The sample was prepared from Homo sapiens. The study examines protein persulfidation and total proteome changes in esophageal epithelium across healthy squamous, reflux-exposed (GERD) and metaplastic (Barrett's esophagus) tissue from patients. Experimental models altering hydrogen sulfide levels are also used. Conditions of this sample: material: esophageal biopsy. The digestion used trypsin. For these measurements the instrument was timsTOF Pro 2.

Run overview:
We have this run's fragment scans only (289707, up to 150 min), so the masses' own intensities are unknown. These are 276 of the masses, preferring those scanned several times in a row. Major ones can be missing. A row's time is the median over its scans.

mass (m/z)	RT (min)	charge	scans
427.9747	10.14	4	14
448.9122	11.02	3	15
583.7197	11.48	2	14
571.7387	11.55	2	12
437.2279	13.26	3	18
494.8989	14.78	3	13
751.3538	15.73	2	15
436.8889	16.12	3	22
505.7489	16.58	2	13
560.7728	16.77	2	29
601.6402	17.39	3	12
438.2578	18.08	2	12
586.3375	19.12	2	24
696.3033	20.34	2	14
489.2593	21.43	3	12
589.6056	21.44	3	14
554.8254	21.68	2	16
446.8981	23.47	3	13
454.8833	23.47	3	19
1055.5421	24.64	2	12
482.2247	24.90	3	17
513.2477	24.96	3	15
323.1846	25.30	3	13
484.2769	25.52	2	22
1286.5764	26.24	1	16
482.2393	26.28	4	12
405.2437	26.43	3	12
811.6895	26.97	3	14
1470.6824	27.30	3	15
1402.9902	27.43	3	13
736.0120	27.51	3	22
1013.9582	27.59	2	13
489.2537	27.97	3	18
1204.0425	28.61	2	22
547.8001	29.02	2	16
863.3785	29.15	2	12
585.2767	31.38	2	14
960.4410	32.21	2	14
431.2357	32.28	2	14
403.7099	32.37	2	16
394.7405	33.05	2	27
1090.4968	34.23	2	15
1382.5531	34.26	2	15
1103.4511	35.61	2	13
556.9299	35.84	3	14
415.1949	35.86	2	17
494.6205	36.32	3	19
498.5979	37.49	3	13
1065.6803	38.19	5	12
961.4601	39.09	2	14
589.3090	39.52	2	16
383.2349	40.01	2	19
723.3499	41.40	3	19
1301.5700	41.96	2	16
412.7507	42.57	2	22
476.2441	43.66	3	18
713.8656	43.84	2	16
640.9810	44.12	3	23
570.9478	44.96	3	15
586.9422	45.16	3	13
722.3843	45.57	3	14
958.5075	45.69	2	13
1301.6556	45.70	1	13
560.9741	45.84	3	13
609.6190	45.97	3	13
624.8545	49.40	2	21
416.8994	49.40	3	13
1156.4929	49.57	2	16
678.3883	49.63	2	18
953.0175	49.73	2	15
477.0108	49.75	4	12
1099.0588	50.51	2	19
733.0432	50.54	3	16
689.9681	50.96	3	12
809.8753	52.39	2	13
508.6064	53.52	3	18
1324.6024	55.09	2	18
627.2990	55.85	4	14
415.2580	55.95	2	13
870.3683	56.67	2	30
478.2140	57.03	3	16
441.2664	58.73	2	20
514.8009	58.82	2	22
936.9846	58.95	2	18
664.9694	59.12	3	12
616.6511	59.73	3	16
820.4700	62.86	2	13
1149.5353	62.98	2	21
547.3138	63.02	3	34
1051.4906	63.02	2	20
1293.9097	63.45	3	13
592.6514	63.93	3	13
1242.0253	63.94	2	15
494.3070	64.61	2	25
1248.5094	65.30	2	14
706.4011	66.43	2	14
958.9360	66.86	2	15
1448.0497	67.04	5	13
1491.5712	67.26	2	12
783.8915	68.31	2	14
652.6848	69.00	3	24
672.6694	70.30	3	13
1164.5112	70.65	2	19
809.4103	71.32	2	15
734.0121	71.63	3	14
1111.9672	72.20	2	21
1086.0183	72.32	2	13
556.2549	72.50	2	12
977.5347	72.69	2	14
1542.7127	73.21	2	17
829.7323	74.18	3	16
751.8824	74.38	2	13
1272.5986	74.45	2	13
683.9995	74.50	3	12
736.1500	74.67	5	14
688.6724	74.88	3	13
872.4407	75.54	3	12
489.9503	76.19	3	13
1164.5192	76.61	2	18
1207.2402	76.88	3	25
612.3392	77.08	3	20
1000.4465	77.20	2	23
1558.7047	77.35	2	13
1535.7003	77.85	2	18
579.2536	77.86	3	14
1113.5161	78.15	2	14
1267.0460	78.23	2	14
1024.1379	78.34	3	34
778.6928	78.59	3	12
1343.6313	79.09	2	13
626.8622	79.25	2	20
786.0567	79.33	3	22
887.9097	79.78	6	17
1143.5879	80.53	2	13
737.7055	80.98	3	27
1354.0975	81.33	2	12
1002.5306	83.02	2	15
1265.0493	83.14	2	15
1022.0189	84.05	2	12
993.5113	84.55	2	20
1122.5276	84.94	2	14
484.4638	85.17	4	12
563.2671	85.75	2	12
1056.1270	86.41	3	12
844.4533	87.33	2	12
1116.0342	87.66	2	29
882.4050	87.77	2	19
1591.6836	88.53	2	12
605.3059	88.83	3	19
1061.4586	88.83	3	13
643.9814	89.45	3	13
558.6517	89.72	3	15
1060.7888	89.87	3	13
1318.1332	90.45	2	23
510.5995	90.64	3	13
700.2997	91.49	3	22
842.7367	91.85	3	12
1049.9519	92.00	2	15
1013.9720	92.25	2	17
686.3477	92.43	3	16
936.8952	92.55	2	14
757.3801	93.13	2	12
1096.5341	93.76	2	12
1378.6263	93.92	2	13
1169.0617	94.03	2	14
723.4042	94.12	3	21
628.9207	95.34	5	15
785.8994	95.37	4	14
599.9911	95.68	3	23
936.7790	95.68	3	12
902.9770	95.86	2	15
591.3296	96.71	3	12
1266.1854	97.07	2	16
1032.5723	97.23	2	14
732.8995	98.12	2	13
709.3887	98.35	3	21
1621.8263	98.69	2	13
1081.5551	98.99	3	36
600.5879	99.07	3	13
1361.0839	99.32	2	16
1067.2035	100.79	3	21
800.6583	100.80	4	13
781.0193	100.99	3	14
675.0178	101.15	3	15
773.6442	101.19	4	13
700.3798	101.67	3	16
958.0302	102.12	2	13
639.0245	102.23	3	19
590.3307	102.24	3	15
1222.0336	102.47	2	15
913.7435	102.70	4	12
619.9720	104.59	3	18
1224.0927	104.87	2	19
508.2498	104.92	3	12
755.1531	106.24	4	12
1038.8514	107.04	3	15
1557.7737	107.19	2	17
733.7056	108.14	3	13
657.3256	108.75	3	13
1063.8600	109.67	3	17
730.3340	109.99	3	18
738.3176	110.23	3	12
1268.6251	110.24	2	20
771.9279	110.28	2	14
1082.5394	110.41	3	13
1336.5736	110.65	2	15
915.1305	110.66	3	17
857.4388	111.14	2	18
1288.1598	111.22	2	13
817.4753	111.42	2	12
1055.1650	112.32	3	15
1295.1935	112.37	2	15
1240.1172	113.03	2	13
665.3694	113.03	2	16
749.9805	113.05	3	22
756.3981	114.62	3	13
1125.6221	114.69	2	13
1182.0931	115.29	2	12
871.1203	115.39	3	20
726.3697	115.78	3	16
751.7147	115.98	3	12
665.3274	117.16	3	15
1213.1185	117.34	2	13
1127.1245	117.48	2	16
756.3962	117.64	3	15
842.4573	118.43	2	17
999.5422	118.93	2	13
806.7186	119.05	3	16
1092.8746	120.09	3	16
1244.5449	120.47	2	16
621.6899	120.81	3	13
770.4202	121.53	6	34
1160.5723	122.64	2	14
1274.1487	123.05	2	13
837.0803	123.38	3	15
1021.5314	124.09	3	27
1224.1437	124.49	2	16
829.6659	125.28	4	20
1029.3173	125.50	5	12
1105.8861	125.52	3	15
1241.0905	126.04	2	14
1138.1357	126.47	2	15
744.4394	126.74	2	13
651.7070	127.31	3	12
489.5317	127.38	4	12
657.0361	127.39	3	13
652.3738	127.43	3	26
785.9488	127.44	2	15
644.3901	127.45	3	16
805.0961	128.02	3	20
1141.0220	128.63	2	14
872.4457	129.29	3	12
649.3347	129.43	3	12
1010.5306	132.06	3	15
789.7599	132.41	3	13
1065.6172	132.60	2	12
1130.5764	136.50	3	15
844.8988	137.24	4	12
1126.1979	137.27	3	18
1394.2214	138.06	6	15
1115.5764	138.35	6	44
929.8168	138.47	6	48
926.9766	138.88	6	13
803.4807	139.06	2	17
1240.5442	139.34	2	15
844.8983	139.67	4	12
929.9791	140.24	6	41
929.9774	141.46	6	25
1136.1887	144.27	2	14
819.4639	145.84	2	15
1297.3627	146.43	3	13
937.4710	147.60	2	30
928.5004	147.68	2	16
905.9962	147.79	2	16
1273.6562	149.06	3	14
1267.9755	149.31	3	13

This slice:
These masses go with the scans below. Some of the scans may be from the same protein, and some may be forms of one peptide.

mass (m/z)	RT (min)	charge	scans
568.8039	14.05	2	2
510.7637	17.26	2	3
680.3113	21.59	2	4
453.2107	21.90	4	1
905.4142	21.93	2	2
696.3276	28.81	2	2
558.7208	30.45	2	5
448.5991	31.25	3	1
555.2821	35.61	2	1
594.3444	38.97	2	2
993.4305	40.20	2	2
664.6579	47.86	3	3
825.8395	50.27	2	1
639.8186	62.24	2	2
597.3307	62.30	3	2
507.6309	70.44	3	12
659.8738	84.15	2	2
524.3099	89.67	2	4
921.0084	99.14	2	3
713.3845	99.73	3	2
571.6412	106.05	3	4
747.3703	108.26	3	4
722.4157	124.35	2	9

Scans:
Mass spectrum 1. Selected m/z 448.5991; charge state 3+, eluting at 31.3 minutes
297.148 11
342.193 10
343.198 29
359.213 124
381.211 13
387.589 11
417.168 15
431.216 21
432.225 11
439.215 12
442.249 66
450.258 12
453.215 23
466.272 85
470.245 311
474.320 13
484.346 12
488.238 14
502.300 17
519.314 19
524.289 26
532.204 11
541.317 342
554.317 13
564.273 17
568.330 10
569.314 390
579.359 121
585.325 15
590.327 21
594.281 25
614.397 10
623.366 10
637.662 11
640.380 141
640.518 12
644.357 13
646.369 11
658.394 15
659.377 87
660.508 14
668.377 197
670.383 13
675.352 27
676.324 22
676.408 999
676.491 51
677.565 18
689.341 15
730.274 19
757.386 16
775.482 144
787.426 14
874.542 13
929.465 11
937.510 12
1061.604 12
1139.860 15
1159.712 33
Shortlist:
* RGQQVVPLKYR [very high]
Protein: Periplakin (PPL, O60437)
Ion assignments: {"466.27": "y(3)", "579.36": "y(4)", "676.41": "y(5)", "775.48": "y(6)", "874.54": "y(7)", "342.19": "b(3)", "470.25": "b(4)", "569.31": "b(5)", "668.38": "b(6)", "659.38": "y(5)-NH3", "453.22": "b(4)-NH3", "442.25": "a(4)", "541.32": "a(5)", "502.30": "int(PLKY)"}

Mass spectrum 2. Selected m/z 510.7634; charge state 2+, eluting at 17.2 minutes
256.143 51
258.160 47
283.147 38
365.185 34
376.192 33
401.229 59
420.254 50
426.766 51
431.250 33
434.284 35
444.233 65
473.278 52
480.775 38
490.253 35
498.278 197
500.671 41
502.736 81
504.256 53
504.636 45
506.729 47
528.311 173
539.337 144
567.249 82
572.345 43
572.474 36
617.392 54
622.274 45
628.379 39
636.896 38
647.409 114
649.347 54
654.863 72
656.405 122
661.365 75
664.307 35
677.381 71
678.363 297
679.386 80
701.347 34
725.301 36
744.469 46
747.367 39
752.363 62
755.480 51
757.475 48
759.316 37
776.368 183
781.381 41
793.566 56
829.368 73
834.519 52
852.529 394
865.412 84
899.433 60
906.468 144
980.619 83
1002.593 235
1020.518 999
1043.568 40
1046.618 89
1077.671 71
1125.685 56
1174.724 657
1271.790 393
Shortlist:
* NLDYPSRR [high]
Protein: Periplakin (PPL, O60437)
Ion assignments: {"258.16": "y(4) 2+", "678.36": "y(5)", "906.47": "y(7)", "401.23": "y(3)-NH3", "498.28": "y(4)-NH3", "776.37": "y(6)-NH3", "829.37": "b(7)-NH3", "1020.52": "parent"}

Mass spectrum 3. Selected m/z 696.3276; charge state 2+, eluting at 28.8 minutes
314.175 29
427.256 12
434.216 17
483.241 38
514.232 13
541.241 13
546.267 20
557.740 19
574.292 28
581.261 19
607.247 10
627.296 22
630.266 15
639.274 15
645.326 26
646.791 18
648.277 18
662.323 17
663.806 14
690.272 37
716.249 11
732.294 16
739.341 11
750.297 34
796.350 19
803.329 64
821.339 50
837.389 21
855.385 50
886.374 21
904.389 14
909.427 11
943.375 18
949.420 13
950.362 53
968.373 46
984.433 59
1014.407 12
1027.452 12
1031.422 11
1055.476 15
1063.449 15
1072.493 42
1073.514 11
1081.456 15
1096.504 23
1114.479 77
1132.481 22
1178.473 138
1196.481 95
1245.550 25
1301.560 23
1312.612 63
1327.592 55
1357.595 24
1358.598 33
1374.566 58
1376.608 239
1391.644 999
Shortlist:
* NRPDSGVEEAW[+3.9949]K [very low]
Protein: Periplakin (PPL, O60437), if the peptide is right
Ion assignments: {"909.43": "y(8)", "855.39": "b(8)", "984.43": "b(9)", "1055.48": "b(10)", "1245.55": "b(11)", "837.39": "b(8)-H2O", "1391.64": "parent"}

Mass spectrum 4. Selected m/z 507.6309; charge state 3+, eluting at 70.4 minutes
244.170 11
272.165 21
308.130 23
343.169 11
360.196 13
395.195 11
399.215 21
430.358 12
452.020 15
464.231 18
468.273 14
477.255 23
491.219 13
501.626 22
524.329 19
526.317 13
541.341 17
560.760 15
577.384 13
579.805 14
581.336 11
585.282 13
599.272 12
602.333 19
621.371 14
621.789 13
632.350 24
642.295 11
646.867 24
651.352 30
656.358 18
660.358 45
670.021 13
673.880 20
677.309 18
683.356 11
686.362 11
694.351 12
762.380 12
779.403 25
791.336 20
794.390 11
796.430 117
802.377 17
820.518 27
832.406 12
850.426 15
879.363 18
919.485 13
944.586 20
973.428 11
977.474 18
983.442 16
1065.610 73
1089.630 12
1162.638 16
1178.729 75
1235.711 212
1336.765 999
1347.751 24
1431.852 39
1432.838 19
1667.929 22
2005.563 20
Shortlist:
* AITGILRPPLEQGR [very high]
Protein: Periplakin (PPL, O60437)
Ion assignments: {"360.20": "y(3)", "602.33": "y(5)", "796.43": "y(7)", "1065.61": "y(9)", "1235.71": "y(11)", "1336.77": "y(12)", "673.88": "b(13) 2+", "343.17": "y(3)-NH3", "779.40": "y(7)-NH3", "581.34": "y(10)-NH3 2+", "1431.85": "y(13)-H2O", "1432.84": "y(13)-NH3", "501.63": "parent-H2O 3+"}

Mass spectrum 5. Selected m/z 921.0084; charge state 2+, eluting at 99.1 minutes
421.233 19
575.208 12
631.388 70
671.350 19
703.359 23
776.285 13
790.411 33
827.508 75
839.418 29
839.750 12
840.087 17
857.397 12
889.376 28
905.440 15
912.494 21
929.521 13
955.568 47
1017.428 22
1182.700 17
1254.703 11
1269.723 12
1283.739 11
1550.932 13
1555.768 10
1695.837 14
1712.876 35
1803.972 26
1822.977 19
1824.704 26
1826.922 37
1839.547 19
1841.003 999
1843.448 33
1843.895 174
Shortlist:
* KYEHLLQLLDLAQEK [high]
Protein: Periplakin (PPL, O60437)
Ion assignments: {"703.36": "y(6)", "929.52": "y(8)", "1283.74": "y(11)", "671.35": "b(5)", "912.49": "b(7)", "1841.00": "parent"}

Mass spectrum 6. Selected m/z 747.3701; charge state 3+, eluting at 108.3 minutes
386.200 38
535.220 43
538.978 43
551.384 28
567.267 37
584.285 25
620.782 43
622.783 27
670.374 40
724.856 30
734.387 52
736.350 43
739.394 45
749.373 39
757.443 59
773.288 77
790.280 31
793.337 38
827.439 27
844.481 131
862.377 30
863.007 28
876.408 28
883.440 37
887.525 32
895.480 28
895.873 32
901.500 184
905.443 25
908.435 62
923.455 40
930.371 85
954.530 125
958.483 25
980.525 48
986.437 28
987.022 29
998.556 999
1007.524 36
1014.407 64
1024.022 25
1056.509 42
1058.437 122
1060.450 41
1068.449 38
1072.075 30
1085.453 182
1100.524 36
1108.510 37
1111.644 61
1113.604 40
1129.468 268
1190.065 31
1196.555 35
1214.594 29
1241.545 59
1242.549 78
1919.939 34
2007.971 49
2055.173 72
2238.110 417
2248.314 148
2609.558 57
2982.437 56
Shortlist:
* STAEGEAFIQALPGSGTTPLLR with an aluminium ion in place of three protons (+23.958 Da) (unlocalised) [low]
Protein: Periplakin (PPL, O60437), if the peptide is right
Ion assignments: {"757.44": "y(7)", "844.48": "y(8)", "901.50": "y(9)", "998.56": "y(10)", "1111.64": "y(11)", "930.37": "b(9)", "1058.44": "b(10)", "1129.47": "b(11)", "1242.55": "b(12)"}

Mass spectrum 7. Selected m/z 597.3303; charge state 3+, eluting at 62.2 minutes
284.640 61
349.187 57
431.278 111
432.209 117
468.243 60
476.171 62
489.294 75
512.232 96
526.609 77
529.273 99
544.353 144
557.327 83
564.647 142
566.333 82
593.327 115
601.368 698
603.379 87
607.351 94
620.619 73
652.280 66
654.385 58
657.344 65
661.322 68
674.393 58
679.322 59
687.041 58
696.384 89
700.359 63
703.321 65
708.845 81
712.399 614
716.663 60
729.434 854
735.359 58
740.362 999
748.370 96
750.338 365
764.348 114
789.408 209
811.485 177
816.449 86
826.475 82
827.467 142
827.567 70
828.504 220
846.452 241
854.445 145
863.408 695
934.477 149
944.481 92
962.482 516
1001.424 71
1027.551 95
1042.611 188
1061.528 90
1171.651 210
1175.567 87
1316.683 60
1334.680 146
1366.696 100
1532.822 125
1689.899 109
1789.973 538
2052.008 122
Shortlist:
* VLDKYEDVVQGLQKR [very high]
Protein: Periplakin (PPL, O60437)
Ion assignments: {"431.28": "y(3)", "544.35": "y(4)", "601.37": "y(5)", "729.43": "y(6)", "828.50": "y(7)", "1042.61": "y(9)", "1171.65": "y(10)", "1334.68": "y(11)", "789.41": "y(13) 2+", "526.61": "y(13) 3+", "863.41": "b(7)", "432.21": "b(7) 2+", "962.48": "b(8)", "712.40": "y(6)-NH3", "811.49": "y(7)-NH3", "1316.68": "y(11)-H2O", "944.48": "b(8)-H2O", "1789.97": "parent"}

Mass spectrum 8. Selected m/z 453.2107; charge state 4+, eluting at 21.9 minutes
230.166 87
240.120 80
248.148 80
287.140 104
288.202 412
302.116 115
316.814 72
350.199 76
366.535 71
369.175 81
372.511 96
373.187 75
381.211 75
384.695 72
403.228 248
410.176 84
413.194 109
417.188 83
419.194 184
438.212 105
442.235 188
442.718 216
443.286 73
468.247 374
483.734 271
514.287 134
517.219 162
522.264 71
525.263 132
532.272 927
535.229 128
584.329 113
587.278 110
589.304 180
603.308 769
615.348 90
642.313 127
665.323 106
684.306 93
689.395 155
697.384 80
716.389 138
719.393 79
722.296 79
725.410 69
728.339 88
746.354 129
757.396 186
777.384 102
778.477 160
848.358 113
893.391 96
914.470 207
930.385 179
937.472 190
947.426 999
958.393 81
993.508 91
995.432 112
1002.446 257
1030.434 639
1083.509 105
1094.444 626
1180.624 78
Shortlist:
* HM[+15.9949]KHPQGDM[+15.9949]IAEDIR [very high]
Protein: Periplakin (PPL, O60437)
Ion assignments: {"288.20": "y(2)", "403.23": "y(3)", "532.27": "y(4)", "603.31": "y(5)", "716.39": "y(6)", "413.19": "b(3)", "1094.44": "b(9)", "930.39": "b(8)-NH3"}

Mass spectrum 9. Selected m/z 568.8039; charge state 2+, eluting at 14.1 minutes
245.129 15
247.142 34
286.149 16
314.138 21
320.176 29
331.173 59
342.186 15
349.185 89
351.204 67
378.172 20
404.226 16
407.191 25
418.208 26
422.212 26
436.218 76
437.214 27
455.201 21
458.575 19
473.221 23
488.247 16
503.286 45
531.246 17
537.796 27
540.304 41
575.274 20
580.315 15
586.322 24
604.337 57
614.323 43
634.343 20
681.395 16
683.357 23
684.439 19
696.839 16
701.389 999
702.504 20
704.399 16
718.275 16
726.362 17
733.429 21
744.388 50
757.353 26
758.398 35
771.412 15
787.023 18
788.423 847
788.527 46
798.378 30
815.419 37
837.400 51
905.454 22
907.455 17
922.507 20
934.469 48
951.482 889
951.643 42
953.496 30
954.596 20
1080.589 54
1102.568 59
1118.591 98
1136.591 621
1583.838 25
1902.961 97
Shortlist:
* GKYSPTVQTR [very high]
Protein: Periplakin (PPL, O60437)
Ion assignments: {"404.23": "y(3)", "503.29": "y(4)", "604.34": "y(5)", "701.39": "y(6)", "351.20": "y(6) 2+", "788.42": "y(7)", "951.48": "y(8)", "349.19": "b(3)", "436.22": "b(4)", "586.32": "y(5)-H2O", "934.47": "y(8)-NH3", "331.17": "b(3)-H2O", "418.21": "b(4)-H2O"}

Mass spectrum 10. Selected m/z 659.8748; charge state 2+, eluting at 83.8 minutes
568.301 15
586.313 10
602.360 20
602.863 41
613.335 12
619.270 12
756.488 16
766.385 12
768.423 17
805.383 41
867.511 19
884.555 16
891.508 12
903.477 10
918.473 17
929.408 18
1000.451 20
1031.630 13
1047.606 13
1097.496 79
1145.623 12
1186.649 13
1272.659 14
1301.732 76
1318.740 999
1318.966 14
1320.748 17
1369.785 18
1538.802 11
Shortlist:
* DRYQIELLLR [high]
Protein: Periplakin (PPL, O60437)
Ion assignments: {"756.49": "y(6)", "884.56": "y(7)", "1047.61": "y(8)", "602.36": "y(9) 2+", "805.38": "b(6)", "918.47": "b(7)", "1318.74": "parent"}

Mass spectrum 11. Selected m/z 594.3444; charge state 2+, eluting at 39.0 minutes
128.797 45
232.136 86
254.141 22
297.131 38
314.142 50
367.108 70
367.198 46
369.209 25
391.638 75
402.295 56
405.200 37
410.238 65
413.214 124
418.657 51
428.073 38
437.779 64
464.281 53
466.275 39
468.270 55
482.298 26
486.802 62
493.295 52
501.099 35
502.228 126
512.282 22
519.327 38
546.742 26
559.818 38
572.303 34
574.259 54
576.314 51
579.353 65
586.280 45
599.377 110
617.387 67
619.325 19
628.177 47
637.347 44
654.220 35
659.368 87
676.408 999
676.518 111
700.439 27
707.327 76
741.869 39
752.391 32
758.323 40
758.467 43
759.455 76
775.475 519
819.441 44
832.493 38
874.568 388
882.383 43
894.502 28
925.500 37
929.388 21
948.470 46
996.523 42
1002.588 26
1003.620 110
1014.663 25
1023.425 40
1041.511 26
Relative to scan 1, this peptide measures about 156.10 Da lighter. Recurring here: that scan's y(3), y(4), y(5) and y(6). Moved by the same mass: scan 1's b(4) to 314.14 (b(3) here), b(5) to 413.21 (b(4) here), b(6) to 512.28 (b(5) here).
Shortlist:
* GQQVVPLKYR [very high]
Protein: Periplakin (PPL, O60437)
Ion assignments: {"466.28": "y(3)", "579.35": "y(4)", "676.41": "y(5)", "775.48": "y(6)", "874.57": "y(7)", "437.78": "y(7) 2+", "314.14": "b(3)", "413.21": "b(4)", "512.28": "b(5)", "758.47": "y(6)-NH3", "493.30": "y(8)-NH3 2+", "832.49": "b(8)-H2O"}

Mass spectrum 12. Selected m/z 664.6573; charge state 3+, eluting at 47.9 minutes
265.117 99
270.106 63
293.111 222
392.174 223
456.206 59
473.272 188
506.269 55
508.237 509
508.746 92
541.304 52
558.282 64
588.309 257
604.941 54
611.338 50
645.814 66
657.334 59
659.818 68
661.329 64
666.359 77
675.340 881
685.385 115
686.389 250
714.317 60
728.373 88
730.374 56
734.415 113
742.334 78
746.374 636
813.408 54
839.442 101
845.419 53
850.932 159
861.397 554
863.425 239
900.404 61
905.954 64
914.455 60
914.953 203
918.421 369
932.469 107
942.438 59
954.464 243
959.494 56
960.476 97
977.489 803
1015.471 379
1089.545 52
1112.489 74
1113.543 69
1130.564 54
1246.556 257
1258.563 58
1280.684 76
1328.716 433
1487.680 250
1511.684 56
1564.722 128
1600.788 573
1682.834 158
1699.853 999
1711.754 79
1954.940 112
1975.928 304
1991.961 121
Shortlist:
* YEVLKTENPGDASDLQGR [very high]
Protein: Periplakin (PPL, O60437)
Ion assignments: {"473.27": "y(4)", "588.31": "y(5)", "675.34": "y(6)", "746.37": "y(7)", "861.40": "y(8)", "918.42": "y(9)", "1015.47": "y(10)", "508.24": "y(10) 2+", "1258.56": "y(12)", "1487.68": "y(14)", "1600.79": "y(15)", "1699.85": "y(16)", "914.95": "y(17) 2+", "293.11": "b(2)", "392.17": "b(3)", "734.42": "b(6)", "977.49": "b(8)", "657.33": "y(6)-H2O", "728.37": "y(7)-H2O", "900.40": "y(9)-H2O", "1112.49": "y(11)-NH3", "1682.83": "y(16)-NH3", "905.95": "y(17)-H2O 2+", "845.42": "b(7)-H2O", "959.49": "b(8)-H2O", "960.48": "b(8)-NH3", "1113.54": "b(10)-H2O", "265.12": "a(2)", "1991.96": "parent", "270.11": "int(PGD)"}

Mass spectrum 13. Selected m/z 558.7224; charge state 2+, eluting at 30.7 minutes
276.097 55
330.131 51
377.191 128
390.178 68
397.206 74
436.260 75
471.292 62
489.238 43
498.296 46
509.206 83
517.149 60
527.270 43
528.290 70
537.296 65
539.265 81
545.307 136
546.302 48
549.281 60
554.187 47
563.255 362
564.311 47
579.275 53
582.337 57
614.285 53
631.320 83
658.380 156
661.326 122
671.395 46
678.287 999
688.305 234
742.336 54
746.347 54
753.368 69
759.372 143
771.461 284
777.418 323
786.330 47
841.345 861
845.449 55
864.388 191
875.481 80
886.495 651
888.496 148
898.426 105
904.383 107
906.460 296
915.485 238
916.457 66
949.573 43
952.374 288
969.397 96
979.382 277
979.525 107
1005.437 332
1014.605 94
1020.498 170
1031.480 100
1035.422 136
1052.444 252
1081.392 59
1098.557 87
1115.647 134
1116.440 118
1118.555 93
Shortlist:
* M[+15.9949]QYDWSDR [very high]
Protein: Periplakin (PPL, O60437)
Ion assignments: {"563.26": "y(4)", "678.29": "y(5)", "841.35": "y(6)", "969.40": "y(7)", "276.10": "b(2)", "554.19": "b(4)", "952.37": "y(7)-NH3", "1116.44": "parent"}

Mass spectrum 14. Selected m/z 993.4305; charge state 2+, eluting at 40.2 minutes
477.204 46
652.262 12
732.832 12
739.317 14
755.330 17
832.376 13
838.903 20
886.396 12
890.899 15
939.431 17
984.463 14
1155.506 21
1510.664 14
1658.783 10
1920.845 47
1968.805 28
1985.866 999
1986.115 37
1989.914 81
Shortlist:
* PSYEPQETDSLSQM[+15.9949]ETK [high]
Protein: Periplakin (PPL, O60437)
Ion assignments: {"739.32": "y(6)", "939.43": "y(8)", "1155.51": "y(10)", "755.33": "y(13) 2+"}

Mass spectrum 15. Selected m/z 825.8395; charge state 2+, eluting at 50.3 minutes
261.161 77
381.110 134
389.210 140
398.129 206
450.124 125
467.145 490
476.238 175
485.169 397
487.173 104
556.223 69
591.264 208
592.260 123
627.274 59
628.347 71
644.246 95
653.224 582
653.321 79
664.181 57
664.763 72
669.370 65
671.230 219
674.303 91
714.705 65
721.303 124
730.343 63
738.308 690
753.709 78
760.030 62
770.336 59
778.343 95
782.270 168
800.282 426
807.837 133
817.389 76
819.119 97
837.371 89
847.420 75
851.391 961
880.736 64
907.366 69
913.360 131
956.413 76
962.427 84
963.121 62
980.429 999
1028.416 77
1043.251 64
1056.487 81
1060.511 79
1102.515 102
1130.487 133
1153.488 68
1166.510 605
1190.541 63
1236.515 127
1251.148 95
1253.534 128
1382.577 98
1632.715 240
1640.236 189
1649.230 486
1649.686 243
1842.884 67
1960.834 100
Shortlist:
* N[-17.0265]NGESWELM[+15.9949]DSAGNK [very low]
* NN[-17.0265]GESWELM[+15.9949]DSAGNK [very low]
Same sequence; the site is what is uncertain.
Protein: Periplakin (PPL, O60437), if the peptide is right
Ion assignments (top candidate): {"389.21": "y(4)", "476.24": "y(5)", "591.26": "y(6)", "738.31": "y(7)", "851.39": "y(8)", "980.43": "y(9)", "1166.51": "y(10)", "1253.53": "y(11)", "627.27": "y(11) 2+", "1382.58": "y(12)", "398.13": "b(4)", "485.17": "b(5)", "671.23": "b(6)", "800.28": "b(7)", "913.36": "b(8)", "674.30": "y(7)-CH4SO", "962.43": "y(9)-H2O", "1102.52": "y(10)-CH4SO", "1236.52": "y(11)-NH3", "381.11": "b(4)-NH3", "467.15": "b(5)-H2O", "653.22": "b(6)-H2O", "782.27": "b(7)-H2O"}

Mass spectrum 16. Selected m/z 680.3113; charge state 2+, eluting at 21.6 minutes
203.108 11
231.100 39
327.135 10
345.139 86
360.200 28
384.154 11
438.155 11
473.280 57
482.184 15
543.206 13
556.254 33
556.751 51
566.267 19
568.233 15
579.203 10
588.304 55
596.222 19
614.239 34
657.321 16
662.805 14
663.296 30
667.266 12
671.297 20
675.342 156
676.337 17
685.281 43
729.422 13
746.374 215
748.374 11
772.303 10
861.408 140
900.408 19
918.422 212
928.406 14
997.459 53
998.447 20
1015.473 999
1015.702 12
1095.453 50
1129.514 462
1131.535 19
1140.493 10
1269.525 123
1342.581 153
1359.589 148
Compared with scan 12, the neutral mass is about 632.34 Da lighter. Recurring here: scan 12's y(4), y(5), y(6), y(7), y(8), y(9) and y(10). Shifted by that mass: scan 12's b(8) to 345.14 (b(3) here).
Shortlist:
* TENPGDASDLQGR [very high]
Protein: Periplakin (PPL, O60437)
Ion assignments: {"360.20": "y(3)", "473.28": "y(4)", "588.30": "y(5)", "675.34": "y(6)", "746.37": "y(7)", "861.41": "y(8)", "918.42": "y(9)", "1015.47": "y(10)", "1129.51": "y(11)", "231.10": "b(2)", "345.14": "b(3)", "614.24": "b(6)", "685.28": "b(7)", "772.30": "b(8)", "657.32": "y(6)-H2O", "900.41": "y(9)-H2O", "997.46": "y(10)-H2O", "998.45": "y(10)-NH3", "556.25": "y(11)-H2O 2+", "556.75": "y(11)-NH3 2+", "327.14": "b(3)-H2O", "482.18": "b(5)-NH3", "596.22": "b(6)-H2O", "667.27": "b(7)-H2O", "671.30": "parent-H2O 2+"}

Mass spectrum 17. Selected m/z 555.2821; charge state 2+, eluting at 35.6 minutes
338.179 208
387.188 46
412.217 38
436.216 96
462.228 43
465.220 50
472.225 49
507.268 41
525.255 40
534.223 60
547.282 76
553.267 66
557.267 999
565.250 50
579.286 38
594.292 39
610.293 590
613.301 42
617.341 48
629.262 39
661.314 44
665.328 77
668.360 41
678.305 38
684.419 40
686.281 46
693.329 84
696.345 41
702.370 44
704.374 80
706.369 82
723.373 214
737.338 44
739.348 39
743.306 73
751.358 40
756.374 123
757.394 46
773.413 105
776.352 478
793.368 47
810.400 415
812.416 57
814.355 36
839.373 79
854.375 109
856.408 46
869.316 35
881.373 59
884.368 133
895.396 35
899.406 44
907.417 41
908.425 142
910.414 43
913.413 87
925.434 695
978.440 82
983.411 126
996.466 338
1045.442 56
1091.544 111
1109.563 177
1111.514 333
Shortlist:
* LADSLGSQYR [very high]
Protein: Periplakin (PPL, O60437)
Ion assignments: {"338.18": "y(2)", "553.27": "y(4)", "610.29": "y(5)", "723.37": "y(6)", "810.40": "y(7)", "925.43": "y(8)", "996.47": "y(9)", "387.19": "b(4)", "793.37": "y(7)-NH3", "907.42": "y(8)-H2O", "978.44": "y(9)-H2O"}

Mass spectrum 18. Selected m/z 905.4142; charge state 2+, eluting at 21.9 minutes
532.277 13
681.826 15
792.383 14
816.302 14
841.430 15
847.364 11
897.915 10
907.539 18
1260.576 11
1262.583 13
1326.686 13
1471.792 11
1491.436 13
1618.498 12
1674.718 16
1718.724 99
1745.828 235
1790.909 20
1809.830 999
Shortlist:
* HM[+15.9949]KHPQGDM[+15.9949]IAEDIR [low]
Protein: Periplakin (PPL, O60437), if the peptide is right
Ion assignments: {"532.28": "y(4)", "1260.58": "y(11)", "1809.83": "parent"}

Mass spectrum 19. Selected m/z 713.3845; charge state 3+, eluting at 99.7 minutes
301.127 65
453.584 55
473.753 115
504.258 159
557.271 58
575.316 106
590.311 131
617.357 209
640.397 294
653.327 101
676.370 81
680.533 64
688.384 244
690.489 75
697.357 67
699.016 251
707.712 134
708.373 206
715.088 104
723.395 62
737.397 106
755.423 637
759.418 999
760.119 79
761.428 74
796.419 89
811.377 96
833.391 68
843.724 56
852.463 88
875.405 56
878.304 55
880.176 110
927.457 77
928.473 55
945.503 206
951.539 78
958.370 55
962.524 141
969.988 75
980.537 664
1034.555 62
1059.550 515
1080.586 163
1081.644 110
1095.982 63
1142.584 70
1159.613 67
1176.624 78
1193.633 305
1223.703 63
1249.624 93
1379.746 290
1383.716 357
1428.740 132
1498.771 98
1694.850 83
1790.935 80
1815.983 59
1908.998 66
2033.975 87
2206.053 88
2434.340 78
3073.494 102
Shortlist:
* LAVKEVDPQVNWAALVEEK [very high]
Protein: Periplakin (PPL, O60437)
Ion assignments: {"504.26": "y(4)", "617.36": "y(5)", "688.38": "y(6)", "759.42": "y(7)", "945.50": "y(8)", "1059.55": "y(9)", "1383.72": "y(12)", "1498.77": "y(13)", "640.40": "b(6)", "755.42": "b(7)", "852.46": "b(8)", "980.54": "b(9)", "1193.63": "b(11)", "1379.75": "b(12)", "928.47": "y(8)-NH3", "962.52": "b(9)-H2O", "1176.62": "b(11)-NH3", "707.71": "parent-NH3 3+", "301.13": "int(NW)"}

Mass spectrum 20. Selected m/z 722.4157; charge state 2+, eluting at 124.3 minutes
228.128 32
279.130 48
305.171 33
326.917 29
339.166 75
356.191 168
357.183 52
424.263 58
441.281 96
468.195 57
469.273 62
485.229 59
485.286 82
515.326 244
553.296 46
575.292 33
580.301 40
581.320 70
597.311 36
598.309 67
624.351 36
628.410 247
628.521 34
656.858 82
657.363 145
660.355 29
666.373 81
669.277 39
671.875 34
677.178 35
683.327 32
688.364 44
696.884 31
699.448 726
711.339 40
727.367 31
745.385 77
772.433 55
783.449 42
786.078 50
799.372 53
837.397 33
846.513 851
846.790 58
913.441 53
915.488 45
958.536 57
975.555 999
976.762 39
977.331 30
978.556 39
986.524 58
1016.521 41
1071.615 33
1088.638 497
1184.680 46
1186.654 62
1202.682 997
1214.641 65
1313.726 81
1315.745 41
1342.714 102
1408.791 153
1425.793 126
Shortlist:
* LQNLEFALNLLR [very high]
Protein: Periplakin (PPL, O60437)
Ion assignments: {"515.33": "y(4)", "628.41": "y(5)", "699.45": "y(6)", "846.51": "y(7)", "975.56": "y(8)", "1088.64": "y(9)", "1202.68": "y(10)", "356.19": "b(3)", "469.27": "b(4)", "598.31": "b(5)", "745.39": "b(6)", "958.54": "y(8)-NH3", "1071.62": "y(9)-NH3", "1184.68": "y(10)-H2O", "657.36": "y(11)-NH3 2+", "339.17": "b(3)-NH3", "580.30": "b(5)-H2O", "727.37": "b(6)-H2O", "441.28": "a(4)", "485.23": "int(QNLE)"}

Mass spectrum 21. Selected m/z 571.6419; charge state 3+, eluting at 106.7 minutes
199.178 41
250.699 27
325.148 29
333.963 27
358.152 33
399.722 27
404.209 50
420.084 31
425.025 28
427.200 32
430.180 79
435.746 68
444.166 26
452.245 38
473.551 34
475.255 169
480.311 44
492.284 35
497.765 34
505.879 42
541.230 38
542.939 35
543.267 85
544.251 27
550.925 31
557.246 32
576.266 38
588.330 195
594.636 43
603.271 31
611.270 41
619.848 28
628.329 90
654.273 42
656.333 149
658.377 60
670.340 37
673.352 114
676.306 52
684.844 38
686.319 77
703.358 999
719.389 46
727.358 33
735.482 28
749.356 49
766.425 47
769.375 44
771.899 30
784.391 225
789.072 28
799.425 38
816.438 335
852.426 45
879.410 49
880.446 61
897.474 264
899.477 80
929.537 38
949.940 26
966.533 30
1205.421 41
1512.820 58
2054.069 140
Against scan 5, the neutral mass is about 128.10 Da lighter. Recurring here: scan 5's y(6) and y(8). Moved by the same mass: scan 5's b(7) to 784.39 (b(6) here).
Shortlist:
* YEHLLQLLDLAQEK [very high]
Protein: Periplakin (PPL, O60437)
Ion assignments: {"404.21": "y(3)", "475.26": "y(4)", "588.33": "y(5)", "703.36": "y(6)", "816.44": "y(7)", "929.54": "y(8)", "430.18": "b(3)", "543.27": "b(4)", "656.33": "b(5)", "784.39": "b(6)", "897.47": "b(7)", "619.85": "b(10) 2+", "719.39": "b(12) 2+", "686.32": "y(6)-NH3", "799.43": "y(7)-NH3", "399.72": "y(7)-H2O 2+", "766.43": "y(13)-H2O 2+", "880.45": "b(7)-NH3"}

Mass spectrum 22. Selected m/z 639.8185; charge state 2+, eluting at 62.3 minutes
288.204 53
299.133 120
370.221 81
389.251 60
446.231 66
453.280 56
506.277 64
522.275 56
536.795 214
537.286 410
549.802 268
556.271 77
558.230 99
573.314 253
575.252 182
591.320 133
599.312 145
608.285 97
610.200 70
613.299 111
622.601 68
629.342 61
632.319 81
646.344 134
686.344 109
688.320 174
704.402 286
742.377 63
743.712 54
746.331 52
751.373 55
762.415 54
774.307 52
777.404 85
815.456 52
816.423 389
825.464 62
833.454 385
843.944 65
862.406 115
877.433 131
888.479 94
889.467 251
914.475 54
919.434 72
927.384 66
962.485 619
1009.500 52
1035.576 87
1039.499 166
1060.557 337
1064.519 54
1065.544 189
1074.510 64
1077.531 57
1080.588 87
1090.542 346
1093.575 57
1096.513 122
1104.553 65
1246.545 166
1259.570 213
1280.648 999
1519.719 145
Shortlist:
* STQEEIW[+15.9949]TLR [high]
Protein: Periplakin (PPL, O60437)
Ion assignments: {"288.20": "y(2)", "389.25": "y(3)", "591.32": "y(4)", "704.40": "y(5)", "833.45": "y(6)", "962.49": "y(7)", "1090.54": "y(8)", "688.32": "b(6)", "573.31": "y(4)-H2O", "815.46": "y(6)-H2O", "816.42": "y(6)-NH3", "299.13": "b(3)-H2O"}

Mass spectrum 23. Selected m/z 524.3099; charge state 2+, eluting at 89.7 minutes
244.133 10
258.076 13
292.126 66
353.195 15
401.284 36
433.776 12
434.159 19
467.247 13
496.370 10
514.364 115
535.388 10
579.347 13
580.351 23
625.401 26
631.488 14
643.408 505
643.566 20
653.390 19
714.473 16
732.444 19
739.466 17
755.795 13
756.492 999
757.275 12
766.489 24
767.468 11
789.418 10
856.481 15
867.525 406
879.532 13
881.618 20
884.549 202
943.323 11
Shortlist:
* YQIELLLR [very high]
Protein: Periplakin (PPL, O60437)
Ion assignments: {"401.28": "y(3)", "514.36": "y(4)", "643.41": "y(5)", "756.49": "y(6)", "884.55": "y(7)", "292.13": "b(2)", "625.40": "y(5)-H2O", "739.47": "y(6)-NH3", "867.53": "y(7)-NH3", "433.78": "y(7)-H2O 2+", "856.48": "b(7)-NH3"}

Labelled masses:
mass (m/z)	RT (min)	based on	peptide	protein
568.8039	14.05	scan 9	GKYSPTVQTR	PPL
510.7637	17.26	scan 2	NLDYPSRR	PPL
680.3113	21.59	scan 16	TENPGDASDLQGR	PPL
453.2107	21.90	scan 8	HM[+15.9949]KHPQGDM[+15.9949]IAEDIR	PPL
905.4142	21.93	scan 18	HM[+15.9949]KHPQGDM[+15.9949]IAEDIR (uncertain)	PPL, if the peptide is right
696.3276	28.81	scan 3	NRPDSGVEEAW[+3.9949]K (only a guess)	PPL, if the peptide is right
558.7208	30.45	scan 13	M[+15.9949]QYDWSDR	PPL
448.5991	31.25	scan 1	RGQQVVPLKYR	PPL
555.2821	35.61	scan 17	LADSLGSQYR	PPL
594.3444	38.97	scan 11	GQQVVPLKYR	PPL
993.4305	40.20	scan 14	PSYEPQETDSLSQM[+15.9949]ETK	PPL
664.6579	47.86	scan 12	YEVLKTENPGDASDLQGR	PPL
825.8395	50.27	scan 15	N[-17.0265]NGESWELM[+15.9949]DSAGNK (only a guess)	PPL, if the peptide is right
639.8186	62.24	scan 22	STQEEIW[+15.9949]TLR	PPL
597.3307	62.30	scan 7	VLDKYEDVVQGLQKR	PPL
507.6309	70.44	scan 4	AITGILRPPLEQGR	PPL
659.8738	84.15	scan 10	DRYQIELLLR	PPL
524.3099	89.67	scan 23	YQIELLLR	PPL
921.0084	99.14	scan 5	KYEHLLQLLDLAQEK	PPL
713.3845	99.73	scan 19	LAVKEVDPQVNWAALVEEK	PPL
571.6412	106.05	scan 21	YEHLLQLLDLAQEK	PPL
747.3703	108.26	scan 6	STAEGEAFIQALPGSGTTPLLR with an aluminium ion in place of three protons (+23.958 Da); the site is not settled (only a guess)	PPL, if the peptide is right
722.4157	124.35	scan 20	LQNLEFALNLLR	PPL

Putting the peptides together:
- Scans 1, 2, 4, 5, 7, 8, 9, 10, 11, 12, 13, 14, 16, 17, 19, 20, 21, 22 and 23: 19 peptides of Periplakin (PPL, O60437). These scans cover residues 11-20, 94-108, 127-145, 237-252, 353-362, 370-394, 462-471, 488-505, 524-537, 596-610, 750-766, 857-868 and 915-924 of its 1756 residues. Scans 3, 6, 15 and 18 may belong here too.